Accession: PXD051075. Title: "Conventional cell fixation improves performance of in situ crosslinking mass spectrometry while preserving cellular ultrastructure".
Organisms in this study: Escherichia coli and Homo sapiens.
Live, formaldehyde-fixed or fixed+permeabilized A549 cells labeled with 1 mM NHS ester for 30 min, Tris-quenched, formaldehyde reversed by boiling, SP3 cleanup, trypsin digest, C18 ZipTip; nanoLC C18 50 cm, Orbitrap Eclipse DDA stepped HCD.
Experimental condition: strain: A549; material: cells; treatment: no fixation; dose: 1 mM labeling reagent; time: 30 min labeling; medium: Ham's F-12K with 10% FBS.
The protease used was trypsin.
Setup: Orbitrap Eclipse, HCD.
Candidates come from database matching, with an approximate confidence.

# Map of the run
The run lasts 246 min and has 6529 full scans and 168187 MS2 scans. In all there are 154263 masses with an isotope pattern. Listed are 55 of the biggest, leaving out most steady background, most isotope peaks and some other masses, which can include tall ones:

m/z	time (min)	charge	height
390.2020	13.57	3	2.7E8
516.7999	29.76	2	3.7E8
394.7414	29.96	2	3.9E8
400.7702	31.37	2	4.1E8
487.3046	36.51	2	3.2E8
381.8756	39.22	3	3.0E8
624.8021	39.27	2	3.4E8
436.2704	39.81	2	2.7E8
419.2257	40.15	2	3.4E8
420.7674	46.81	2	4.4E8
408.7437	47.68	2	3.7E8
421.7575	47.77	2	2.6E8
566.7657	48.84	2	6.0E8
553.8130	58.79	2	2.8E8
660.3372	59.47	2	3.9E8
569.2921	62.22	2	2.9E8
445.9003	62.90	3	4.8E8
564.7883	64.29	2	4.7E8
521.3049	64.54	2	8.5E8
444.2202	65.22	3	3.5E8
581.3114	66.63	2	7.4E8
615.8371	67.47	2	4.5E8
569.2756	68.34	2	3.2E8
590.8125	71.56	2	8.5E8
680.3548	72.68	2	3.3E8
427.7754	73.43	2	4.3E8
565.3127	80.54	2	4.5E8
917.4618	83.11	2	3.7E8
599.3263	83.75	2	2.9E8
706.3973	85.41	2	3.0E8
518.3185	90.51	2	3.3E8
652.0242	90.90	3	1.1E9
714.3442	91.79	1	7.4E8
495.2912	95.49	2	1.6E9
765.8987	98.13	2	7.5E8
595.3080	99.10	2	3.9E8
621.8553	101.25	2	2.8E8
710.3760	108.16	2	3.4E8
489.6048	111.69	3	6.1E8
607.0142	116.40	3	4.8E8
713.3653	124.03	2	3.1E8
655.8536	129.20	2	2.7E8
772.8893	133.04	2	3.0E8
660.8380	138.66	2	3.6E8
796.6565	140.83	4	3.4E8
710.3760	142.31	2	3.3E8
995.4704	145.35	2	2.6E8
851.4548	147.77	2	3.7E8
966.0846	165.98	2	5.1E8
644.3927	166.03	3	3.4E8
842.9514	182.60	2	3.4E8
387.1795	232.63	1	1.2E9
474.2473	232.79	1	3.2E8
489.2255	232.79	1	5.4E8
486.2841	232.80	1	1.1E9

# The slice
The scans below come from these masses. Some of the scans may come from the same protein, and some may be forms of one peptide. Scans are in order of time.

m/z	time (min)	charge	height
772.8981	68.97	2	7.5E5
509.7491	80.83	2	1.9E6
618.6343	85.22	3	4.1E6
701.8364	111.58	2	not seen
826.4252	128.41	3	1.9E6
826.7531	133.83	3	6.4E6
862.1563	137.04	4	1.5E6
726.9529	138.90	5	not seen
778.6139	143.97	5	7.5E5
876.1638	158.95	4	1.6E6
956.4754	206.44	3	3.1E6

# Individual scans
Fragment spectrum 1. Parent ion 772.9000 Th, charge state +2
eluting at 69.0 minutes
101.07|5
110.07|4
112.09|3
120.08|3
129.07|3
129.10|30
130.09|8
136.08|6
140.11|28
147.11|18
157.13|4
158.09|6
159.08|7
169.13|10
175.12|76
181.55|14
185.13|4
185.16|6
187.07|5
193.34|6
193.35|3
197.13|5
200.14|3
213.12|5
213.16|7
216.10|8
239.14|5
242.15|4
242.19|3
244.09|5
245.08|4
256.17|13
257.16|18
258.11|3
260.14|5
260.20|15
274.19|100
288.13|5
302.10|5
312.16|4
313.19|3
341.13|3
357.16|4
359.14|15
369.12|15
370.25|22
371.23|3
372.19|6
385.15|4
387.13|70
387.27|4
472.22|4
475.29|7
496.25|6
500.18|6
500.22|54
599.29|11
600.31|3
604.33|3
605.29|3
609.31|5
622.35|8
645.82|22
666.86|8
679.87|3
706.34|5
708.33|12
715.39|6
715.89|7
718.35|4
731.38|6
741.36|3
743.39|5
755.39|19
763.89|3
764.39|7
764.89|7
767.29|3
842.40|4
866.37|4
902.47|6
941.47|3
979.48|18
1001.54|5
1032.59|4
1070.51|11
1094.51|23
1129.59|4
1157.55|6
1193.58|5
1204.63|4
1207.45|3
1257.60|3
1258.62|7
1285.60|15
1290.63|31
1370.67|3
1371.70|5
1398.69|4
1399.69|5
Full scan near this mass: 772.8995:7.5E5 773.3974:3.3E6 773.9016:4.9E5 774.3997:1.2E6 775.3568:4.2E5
Shortlist:
1. DADEAK(prop)RVESQLK: 0.40
Ions assigned: 101.07 Imm-Q, 112.09 Imm-R-NH3, 129.10 y1-H2O, 130.09 y1-NH3, 147.11 y1, 159.08 a2, 187.07 b2, 242.19 y2-H2O, 260.20 y2, 302.10 b3, 370.25 y3-H2O, 371.23 y3-NH3, 475.29 y4, 604.33 y5, 622.35 y10^2, 679.87 y11^2, 715.39 y12^2, 715.89 y12^2 isotope, 763.89 precursor-H2O^2, 764.39 precursor-NH3^2, 764.89 precursor-NH3^2 isotope, 842.40 b7, 941.47 b8, 1070.51 b9, 1157.55 b10, 1257.60 a11, 1285.60 b11, 1398.69 b12, 1399.69 b12 isotope

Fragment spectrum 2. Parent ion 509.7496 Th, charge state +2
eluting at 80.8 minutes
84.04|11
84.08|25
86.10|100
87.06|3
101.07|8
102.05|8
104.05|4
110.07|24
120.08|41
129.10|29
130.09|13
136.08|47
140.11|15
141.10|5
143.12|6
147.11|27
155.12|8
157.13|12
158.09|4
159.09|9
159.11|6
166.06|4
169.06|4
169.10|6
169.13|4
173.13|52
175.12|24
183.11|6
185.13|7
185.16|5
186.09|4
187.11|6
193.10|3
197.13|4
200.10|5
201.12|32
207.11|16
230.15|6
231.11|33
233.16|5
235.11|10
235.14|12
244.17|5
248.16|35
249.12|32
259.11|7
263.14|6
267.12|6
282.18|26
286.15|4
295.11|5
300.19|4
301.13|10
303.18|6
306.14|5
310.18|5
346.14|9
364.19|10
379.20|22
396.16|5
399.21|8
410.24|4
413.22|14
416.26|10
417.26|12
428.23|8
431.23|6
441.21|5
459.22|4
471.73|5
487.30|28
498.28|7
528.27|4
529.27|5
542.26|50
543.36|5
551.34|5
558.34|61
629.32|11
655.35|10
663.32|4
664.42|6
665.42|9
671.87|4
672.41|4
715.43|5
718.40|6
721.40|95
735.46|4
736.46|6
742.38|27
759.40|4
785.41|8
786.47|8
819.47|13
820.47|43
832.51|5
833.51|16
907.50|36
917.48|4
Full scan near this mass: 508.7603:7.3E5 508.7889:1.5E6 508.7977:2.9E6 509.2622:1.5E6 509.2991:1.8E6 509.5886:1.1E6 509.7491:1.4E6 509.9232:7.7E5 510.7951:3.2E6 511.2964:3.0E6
Shortlist:
1. EFSIYMTK: 0.99
Ions assigned: 84.04 Imm-E-H2O, 84.08 Imm-K-NH3, 86.10 Imm-L/I, 102.05 a1, 104.05 Imm-M, 120.08 Imm-F, 129.10 y1-H2O, 130.09 y1-NH3, 136.08 Imm-Y, 147.11 y1, 230.15 y2-H2O, 248.16 y2, 249.12 a2, 259.11 b2-H2O, 346.14 b3-H2O, 364.19 internal-SIY, 379.20 y3, 396.16 internal-YMT, 459.22 b4-H2O, 542.26 y4, 655.35 y5, 742.38 y6
Likely co-fragmented peptide: LAQANGWGVMVSHR, charge 3, m/z 509.26; its peaks: 175.12 y1, 185.13 b2, 399.21 y3, 498.28 y4, 629.32 y5, 785.41 y7

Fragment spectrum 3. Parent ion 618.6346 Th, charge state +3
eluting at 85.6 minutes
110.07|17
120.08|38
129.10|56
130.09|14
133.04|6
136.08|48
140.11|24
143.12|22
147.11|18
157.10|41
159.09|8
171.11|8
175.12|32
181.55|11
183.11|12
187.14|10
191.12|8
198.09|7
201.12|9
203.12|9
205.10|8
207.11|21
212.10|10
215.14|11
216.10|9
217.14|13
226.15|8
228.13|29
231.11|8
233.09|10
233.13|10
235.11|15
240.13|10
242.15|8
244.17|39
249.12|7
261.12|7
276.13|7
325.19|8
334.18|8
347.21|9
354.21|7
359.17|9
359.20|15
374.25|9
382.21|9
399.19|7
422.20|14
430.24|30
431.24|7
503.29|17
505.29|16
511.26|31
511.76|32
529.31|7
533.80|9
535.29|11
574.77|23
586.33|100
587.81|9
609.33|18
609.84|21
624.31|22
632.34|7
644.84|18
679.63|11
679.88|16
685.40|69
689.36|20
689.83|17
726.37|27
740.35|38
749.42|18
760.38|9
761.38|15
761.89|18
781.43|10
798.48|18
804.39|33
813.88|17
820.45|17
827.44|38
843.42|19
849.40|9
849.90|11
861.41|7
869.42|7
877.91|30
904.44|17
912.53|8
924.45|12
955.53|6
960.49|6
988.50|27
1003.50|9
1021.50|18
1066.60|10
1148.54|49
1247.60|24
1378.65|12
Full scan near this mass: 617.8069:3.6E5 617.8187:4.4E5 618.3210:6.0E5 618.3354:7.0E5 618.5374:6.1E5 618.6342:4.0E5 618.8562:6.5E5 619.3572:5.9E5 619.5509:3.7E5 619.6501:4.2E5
Shortlist:
1. VGAFTMVC(cam)K(prop)DADEAKR: 0.90
Ions assigned: 120.08 Imm-F, 129.10 a2, 133.04 Imm-C(cam), 157.10 b2, 175.12 y1, 228.13 b3, 276.13 internal-GAF, 374.25 y3, 503.29 y4, 574.77 y9^2, 624.31 y10^2, 689.36 y6, 689.83 y11^2, 740.35 y12^2, 804.39 y7, 813.88 y13^2, 849.40 y14^2, 849.90 y14^2 isotope, 877.91 y15^2, 988.50 y8, 1148.54 y9, 1247.60 y10, 1378.65 y11

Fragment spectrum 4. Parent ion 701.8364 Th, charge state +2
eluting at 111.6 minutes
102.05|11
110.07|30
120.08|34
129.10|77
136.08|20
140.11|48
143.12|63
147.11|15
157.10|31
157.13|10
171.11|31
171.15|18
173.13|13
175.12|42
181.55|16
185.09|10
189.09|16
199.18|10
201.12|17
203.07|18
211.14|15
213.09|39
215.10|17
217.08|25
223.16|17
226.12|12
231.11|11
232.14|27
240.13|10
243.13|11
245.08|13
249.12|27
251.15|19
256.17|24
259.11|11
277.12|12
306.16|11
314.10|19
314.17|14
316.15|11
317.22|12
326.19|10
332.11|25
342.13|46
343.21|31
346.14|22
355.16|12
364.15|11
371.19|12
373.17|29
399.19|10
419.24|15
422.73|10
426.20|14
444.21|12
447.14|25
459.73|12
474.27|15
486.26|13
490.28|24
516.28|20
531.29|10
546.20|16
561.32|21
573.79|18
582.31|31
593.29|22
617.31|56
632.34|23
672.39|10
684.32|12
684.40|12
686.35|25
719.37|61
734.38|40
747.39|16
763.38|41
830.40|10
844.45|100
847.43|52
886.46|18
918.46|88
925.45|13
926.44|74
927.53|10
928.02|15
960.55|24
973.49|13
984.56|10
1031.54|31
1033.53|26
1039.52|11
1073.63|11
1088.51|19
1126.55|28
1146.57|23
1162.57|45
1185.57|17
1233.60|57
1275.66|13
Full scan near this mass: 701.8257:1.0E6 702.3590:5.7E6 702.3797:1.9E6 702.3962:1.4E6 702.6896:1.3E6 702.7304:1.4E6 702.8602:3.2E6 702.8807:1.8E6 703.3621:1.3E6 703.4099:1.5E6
Relative to scan 2, the neutral mass is about 384.17 Da heavier. Shifted by that mass: scan 2's y1 to 531.29 (y4 here), y2 to 632.34 (y5 here), y3 to 763.38 (y6 here), y4 to 926.44 (y7 here), y5 to 1039.52 (y8 here).
Shortlist:
1. EFSIYMTK(prop)DGR: 0.90
Ions assigned: 102.05 a1, 120.08 Imm-F, 136.08 Imm-Y, 175.12 y1, 232.14 y2, 249.12 a2, 259.11 b2-H2O, 277.12 b2, 346.14 b3-H2O, 364.15 b3, 531.29 y4, 632.34 y5, 763.38 y6, 926.44 y7, 1039.52 y8, 1126.55 y9

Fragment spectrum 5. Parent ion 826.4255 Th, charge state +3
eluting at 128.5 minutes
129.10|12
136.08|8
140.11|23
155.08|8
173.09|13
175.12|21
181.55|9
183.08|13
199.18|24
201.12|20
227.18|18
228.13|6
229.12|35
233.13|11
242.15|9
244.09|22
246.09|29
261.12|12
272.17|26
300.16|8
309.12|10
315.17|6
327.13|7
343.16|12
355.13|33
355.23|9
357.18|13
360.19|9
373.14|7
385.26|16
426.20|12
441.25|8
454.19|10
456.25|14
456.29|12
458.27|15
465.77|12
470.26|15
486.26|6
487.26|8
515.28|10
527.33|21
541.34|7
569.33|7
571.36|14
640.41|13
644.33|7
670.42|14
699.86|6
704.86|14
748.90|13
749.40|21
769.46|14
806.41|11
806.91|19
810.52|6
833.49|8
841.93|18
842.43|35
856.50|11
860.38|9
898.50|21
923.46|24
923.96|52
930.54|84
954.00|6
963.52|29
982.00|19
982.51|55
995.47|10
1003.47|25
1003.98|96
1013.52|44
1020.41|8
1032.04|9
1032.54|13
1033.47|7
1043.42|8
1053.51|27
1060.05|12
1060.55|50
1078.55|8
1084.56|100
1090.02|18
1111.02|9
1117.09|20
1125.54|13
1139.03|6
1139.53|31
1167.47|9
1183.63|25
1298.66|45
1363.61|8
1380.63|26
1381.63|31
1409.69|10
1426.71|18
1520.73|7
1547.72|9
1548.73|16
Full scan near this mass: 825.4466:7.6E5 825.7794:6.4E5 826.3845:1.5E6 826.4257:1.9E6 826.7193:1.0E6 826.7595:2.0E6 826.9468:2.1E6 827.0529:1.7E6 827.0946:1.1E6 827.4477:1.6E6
Shortlist:
1. MNLGVGAYRDDNGK(prop)PYVLPSVR: 0.40
Ions assigned: 136.08 Imm-Y, 175.12 y1, 246.09 b2, 441.25 y4-NH3, 458.27 y4, 465.77 y8^2, 571.36 y5, 670.42 y6, 833.49 y7, 930.54 y8, 982.00 y17^2, 1060.05 y19^2, 1363.61 b13, 1547.72 b14, 1548.73 b14 isotope

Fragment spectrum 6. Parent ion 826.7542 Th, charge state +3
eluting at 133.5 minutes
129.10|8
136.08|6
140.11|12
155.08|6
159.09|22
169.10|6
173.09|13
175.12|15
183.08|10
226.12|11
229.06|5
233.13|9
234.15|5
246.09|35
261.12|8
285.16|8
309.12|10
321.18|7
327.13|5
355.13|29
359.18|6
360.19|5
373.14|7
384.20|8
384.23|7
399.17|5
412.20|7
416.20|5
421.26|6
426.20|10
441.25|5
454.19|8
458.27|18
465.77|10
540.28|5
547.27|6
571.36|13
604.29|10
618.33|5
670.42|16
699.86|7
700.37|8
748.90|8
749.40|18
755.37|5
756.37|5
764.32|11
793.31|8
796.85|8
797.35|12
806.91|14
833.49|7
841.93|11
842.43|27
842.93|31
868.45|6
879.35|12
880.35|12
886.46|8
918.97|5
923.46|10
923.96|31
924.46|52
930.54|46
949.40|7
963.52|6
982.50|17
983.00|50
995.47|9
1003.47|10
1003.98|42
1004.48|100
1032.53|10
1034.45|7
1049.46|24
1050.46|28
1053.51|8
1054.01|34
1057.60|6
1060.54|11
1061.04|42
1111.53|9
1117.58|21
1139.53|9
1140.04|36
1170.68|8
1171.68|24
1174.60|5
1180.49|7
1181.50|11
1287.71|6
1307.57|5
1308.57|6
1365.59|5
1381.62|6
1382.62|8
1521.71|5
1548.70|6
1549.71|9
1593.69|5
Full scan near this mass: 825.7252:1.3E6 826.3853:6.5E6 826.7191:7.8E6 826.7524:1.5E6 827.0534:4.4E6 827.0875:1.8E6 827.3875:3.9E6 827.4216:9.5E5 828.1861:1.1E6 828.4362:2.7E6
Shortlist:
1. MNLGVGAYRDDNGK(cam)PYVLPSVR: 0.25
2. MNLGVGAYRDD(cam)NGKPYVLPSVR: 0.05
3. MNLGVGAYRD(cam)DNGKPYVLPSVR: 0.05
Same sequence; the site is what is uncertain.
Ions assigned (top candidate): 136.08 Imm-Y, 175.12 y1, 229.06 b2-NH3, 246.09 b2, 359.18 b3, 399.17 b4-NH3, 416.20 b4, 441.25 y4-NH3, 458.27 y4, 465.77 y8^2, 571.36 y5, 670.42 y6, 833.49 y7, 930.54 y8, 982.50 y17^2, 1060.54 y19^2

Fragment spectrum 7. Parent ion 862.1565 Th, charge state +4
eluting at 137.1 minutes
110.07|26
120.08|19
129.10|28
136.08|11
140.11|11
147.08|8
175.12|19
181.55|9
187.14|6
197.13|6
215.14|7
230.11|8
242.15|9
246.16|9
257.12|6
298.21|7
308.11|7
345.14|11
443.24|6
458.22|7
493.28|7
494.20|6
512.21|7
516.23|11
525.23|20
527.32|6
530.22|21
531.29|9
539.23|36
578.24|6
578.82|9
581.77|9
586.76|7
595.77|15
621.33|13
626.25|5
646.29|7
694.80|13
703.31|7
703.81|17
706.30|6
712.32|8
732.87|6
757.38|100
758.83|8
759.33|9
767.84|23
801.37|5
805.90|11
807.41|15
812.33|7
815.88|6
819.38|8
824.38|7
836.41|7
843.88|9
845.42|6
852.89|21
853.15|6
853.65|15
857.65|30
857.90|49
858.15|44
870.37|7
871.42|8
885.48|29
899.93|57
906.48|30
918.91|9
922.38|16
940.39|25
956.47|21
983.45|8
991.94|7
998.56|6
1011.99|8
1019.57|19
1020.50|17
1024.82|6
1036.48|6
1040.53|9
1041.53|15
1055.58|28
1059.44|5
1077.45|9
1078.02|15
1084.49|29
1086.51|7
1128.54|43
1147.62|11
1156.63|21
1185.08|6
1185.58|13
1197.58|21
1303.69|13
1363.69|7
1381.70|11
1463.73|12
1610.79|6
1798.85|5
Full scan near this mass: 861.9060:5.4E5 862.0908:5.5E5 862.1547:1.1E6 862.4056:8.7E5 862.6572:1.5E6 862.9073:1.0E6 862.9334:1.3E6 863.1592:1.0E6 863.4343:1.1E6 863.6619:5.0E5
Shortlist:
1. EGSTHNWQHITDQIGMFC(cam)FTGLKPEQVER: 0.99
Ions assigned: 110.07 Imm-H, 120.08 Imm-F, 175.12 y1, 187.14 internal-IT-CO, 197.13 internal-IT-H2O, 215.14 internal-IT, 242.15 internal-QI, 308.11 internal-FC(cam), 345.14 internal-TDQ, 443.24 y7^2, 458.22 internal-ITDQ, 494.20 b5-H2O, 512.21 b5, 530.22 b9-H2O^2, 531.29 y4, 539.23 b9^2, 578.82 y10^2, 586.76 b10-H2O^2, 595.77 b10^2, 626.25 b6, 646.29 b11^2, 694.80 b12-H2O^2, 703.81 b12^2, 757.38 y6, 758.83 b13-H2O^2, 759.33 b13-H2O^2 isotope, 767.84 b13^2, 805.90 y13^2, 812.33 b7, 824.38 b14^2, 843.88 b15-H2O^2, 852.89 b15^2, 857.65 precursor-H2O^4, 857.90 precursor-NH3^4, 858.15 precursor-NH3^4 isotope, 871.42 y14^2, 885.48 y7, 899.93 y15^2, 922.38 b8-H2O, 940.39 b8, 956.47 y16^2, 991.94 b17^2, 998.56 y8, 1011.99 y17-NH3^2, 1020.50 y17^2, 1055.58 y9, 1059.44 b9-H2O, 1077.45 b9, 1078.02 y18^2, 1128.54 y19^2, 1156.63 y10, 1185.08 y20^2, 1185.58 y20^2 isotope, 1303.69 y11, 1463.73 y12, 1610.79 y13, 1798.85 y15
Likely co-fragmented peptide: HEILQWVLQTDSQQ, charge 2, m/z 862.93; its peaks: 147.08 y1, 493.28 b4, 578.24 y5, 621.33 b5, 706.30 y6, 807.41 b6, 819.38 y7, 906.48 b7, 1019.57 b8, 1147.62 b9, 1363.69 b11

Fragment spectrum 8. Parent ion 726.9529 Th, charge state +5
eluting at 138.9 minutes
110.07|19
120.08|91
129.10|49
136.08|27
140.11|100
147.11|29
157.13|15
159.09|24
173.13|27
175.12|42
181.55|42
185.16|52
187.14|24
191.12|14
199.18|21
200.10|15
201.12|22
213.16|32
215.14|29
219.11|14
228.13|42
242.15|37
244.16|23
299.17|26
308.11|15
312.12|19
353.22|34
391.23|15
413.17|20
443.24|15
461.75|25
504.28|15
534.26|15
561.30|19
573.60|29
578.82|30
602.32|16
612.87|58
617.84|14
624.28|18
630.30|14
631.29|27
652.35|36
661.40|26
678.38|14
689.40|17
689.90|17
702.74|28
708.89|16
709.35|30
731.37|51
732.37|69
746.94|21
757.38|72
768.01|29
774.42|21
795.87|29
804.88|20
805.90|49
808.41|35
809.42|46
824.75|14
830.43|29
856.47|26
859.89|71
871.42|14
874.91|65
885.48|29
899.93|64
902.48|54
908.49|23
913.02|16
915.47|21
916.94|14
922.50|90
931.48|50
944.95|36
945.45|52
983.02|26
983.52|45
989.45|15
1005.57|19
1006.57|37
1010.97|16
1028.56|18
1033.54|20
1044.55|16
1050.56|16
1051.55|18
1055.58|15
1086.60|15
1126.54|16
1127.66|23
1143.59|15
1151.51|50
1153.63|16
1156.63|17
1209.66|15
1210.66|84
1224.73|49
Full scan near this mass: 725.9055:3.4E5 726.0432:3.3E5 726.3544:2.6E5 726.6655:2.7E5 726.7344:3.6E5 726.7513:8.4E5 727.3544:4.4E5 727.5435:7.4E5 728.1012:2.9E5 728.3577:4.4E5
Shortlist:
1. K(prop)EGSTHNWQHITDQIGMFC(cam)FTGLKPEQVER isolated at M+1: 0.30
2. (prop)-KEGSTHNWQHITDQIGMFC(cam)FTGLKPEQVER isolated at M+1: 0.05
Same sequence; the site is what is uncertain.
Ions assigned (top candidate): 110.07 Imm-H, 120.08 Imm-F, 157.13 a1, 159.09 Imm-W, 175.12 y1, 299.17 internal-QIG, 443.24 y7^2, 573.60 b14^3, 578.82 y10^2, 630.30 b16^3, 631.29 b10^2, 652.35 y11^2, 732.37 y12^2, 757.38 y6, 795.87 b13^2, 805.90 y13^2, 859.89 b14^2, 871.42 y14^2, 885.48 y7, 899.93 y15^2, 944.95 b16^2, 945.45 b16^2 isotope, 1055.58 y9, 1156.63 y10

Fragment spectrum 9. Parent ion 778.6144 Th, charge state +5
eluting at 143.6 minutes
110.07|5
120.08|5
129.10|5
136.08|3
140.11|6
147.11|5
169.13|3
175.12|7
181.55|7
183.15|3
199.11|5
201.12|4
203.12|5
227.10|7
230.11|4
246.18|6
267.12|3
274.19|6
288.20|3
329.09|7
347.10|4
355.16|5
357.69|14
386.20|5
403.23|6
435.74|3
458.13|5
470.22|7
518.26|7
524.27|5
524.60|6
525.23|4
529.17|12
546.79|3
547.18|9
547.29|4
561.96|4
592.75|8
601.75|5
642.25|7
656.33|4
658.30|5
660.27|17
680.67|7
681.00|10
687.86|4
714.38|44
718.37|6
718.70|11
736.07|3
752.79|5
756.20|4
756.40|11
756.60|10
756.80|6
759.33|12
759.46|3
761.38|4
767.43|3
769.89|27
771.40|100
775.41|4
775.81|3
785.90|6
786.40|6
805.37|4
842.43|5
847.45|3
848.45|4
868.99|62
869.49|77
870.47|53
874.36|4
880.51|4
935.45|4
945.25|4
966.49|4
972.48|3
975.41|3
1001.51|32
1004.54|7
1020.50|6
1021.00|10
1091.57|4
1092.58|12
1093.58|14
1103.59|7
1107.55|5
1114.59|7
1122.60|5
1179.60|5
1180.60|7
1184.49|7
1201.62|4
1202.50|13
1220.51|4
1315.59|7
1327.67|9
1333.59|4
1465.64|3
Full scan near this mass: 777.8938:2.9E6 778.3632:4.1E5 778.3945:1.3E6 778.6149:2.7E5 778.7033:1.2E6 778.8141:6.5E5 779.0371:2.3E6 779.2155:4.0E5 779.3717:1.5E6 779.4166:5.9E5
Shortlist:
1. IPEQSVLLLHAC(cam)AHNPTGVDPRPEQWK(prop)EIATVVK: 0.25
Ions assigned: 110.07 Imm-H, 129.10 y1-H2O, 147.11 y1, 183.15 a2, 246.18 y2, 561.96 b15^3, 718.37 b20^3, 718.70 b20^3 isotope, 736.07 y19^3, 759.46 y7, 767.43 b7, 842.43 b15^2, 868.99 y14^2, 869.49 y14^2 isotope, 880.51 b8, 1004.54 y17^2, 1103.59 y19^2

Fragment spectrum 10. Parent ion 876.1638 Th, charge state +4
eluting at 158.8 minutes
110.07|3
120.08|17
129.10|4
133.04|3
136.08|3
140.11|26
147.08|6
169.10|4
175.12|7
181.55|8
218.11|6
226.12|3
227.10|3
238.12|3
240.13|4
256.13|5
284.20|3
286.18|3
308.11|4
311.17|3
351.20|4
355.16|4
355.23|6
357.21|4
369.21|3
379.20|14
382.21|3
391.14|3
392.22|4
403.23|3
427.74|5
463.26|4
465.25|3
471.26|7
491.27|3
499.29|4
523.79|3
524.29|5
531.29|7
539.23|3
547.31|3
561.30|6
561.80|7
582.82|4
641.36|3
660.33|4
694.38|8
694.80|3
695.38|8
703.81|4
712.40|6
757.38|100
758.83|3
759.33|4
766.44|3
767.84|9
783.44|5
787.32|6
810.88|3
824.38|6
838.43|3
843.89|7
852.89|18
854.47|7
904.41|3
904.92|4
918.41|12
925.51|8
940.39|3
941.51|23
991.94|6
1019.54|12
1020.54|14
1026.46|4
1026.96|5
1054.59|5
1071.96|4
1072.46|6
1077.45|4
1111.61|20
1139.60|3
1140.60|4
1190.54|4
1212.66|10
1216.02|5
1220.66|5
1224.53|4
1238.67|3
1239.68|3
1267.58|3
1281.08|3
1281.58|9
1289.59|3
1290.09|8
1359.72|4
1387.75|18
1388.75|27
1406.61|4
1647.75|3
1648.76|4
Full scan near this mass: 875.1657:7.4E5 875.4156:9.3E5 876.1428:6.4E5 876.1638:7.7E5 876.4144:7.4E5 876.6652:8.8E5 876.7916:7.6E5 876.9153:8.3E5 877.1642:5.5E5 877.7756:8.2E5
Compared with scan 7, the neutral mass is about 56.03 Da heavier. The peaks in common include that scan's b12^2, b13^2, b14^2, b15^2, b17^2, y1, y4 and y6. Shifted by that mass, divided by the ion's charge: scan 7's y7 to 941.51, y7^2 to 471.26, y8 to 1054.59, y9 to 1111.61, y10 to 1212.66.
Shortlist:
1. EGSTHNWQHITDQIGMFC(cam)FTGLK(prop)PEQVER: 0.90
Ions assigned: 110.07 Imm-H, 120.08 Imm-F, 133.04 Imm-C(cam), 175.12 y1, 227.10 internal-PE, 308.11 internal-FC(cam), 355.16 internal-PEQ, 355.23 internal-GLK(prop), 379.20 y6^2, 403.23 y3, 471.26 y7^2, 531.29 y4, 539.23 b9^2, 547.31 y9-H2O^2, 660.33 y5, 694.80 b12-H2O^2, 703.81 b12^2, 757.38 y6, 758.83 b13-H2O^2, 759.33 b13-NH3^2, 767.84 b13^2, 824.38 b14^2, 843.89 b15-H2O^2, 852.89 b15^2, 918.41 b16^2, 940.39 b8, 941.51 y7, 991.94 b17^2, 1054.59 y8, 1071.96 b18^2, 1072.46 b18^2 isotope, 1077.45 b9, 1111.61 y9, 1190.54 b10, 1212.66 y10, 1216.02 b21-NH3^2, 1224.53 b21^2, 1281.08 b22^2, 1281.58 b22^2 isotope, 1359.72 y11, 1406.61 b12, 1647.75 b14, 1648.76 b14 isotope

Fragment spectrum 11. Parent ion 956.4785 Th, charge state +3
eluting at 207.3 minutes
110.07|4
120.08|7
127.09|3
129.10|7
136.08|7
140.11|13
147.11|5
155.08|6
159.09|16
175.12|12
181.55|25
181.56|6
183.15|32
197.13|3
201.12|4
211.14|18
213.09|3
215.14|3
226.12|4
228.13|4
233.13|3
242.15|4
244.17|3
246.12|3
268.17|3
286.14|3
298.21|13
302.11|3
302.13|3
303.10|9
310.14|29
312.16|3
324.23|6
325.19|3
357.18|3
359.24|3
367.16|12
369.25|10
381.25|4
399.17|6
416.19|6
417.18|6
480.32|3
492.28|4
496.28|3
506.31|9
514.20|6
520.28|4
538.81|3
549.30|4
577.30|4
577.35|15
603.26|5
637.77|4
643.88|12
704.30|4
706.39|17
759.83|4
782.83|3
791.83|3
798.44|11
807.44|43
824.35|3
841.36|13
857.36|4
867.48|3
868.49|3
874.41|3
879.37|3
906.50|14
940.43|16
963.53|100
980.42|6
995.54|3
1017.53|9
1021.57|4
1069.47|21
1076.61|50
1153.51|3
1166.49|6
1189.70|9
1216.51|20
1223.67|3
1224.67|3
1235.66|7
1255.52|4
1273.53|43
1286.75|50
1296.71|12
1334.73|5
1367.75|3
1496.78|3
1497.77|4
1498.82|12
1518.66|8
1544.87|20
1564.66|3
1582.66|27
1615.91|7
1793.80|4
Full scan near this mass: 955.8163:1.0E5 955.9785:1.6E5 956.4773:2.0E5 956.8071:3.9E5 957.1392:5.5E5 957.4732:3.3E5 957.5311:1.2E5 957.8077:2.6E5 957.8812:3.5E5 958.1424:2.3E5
Shortlist:
1. ASSWWTHVEMGPPDPILGVTEAFK(prop)R: 0.90
Ions assigned: 110.07 Imm-H, 120.08 Imm-F, 159.09 Imm-W, 175.12 y1, 302.13 internal-TEA, 310.14 internal-PPD, 324.23 internal-PIL, 359.24 y2, 367.16 internal-GPPD, 381.25 internal-PILG, 417.18 internal-VEMG, 480.32 internal-PILGV, 506.31 y3, 520.28 internal-PPDPI, 538.81 y9^2, 577.35 y4, 643.88 y11^2, 706.39 y5, 798.44 y14^2, 807.44 y6, 906.50 y7, 963.53 y8, 1076.61 y9, 1189.70 y10, 1286.75 y11, 1498.82 y13

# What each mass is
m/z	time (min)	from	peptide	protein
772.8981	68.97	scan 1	DADEAK(prop)RVESQLK (only a guess)	GOT2, if the peptide is right
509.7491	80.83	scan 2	EFSIYMTK	GOT2
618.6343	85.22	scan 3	VGAFTMVC(cam)K(prop)DADEAKR	GOT2
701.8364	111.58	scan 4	EFSIYMTK(prop)DGR	GOT2
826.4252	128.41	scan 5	MNLGVGAYRDDNGK(prop)PYVLPSVR (only a guess)	GOT2, if the peptide is right
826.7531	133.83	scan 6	MNLGVGAYRDDNGK(cam)PYVLPSVR (only a guess)	GOT2, if the peptide is right
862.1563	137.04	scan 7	EGSTHNWQHITDQIGMFC(cam)FTGLKPEQVER	GOT2
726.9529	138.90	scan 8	K(prop)EGSTHNWQHITDQIGMFC(cam)FTGLKPEQVER isolated at M+1 (only a guess)	GOT2, if the peptide is right
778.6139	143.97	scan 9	IPEQSVLLLHAC(cam)AHNPTGVDPRPEQWK(prop)EIATVVK (only a guess)	GOT2, if the peptide is right
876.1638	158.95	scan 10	EGSTHNWQHITDQIGMFC(cam)FTGLK(prop)PEQVER	GOT2
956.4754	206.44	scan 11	ASSWWTHVEMGPPDPILGVTEAFK(prop)R	GOT2

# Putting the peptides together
- Scans 2, 3, 4, 7, 10 and 11: 5 peptides of Aspartate aminotransferase, mitochondrial (GOT2, P00505). These scans cover residues 29-53, 288-303, 365-393 and 397-407 of its 430 residues. Scans 1, 5, 6, 8 and 9 may belong here too.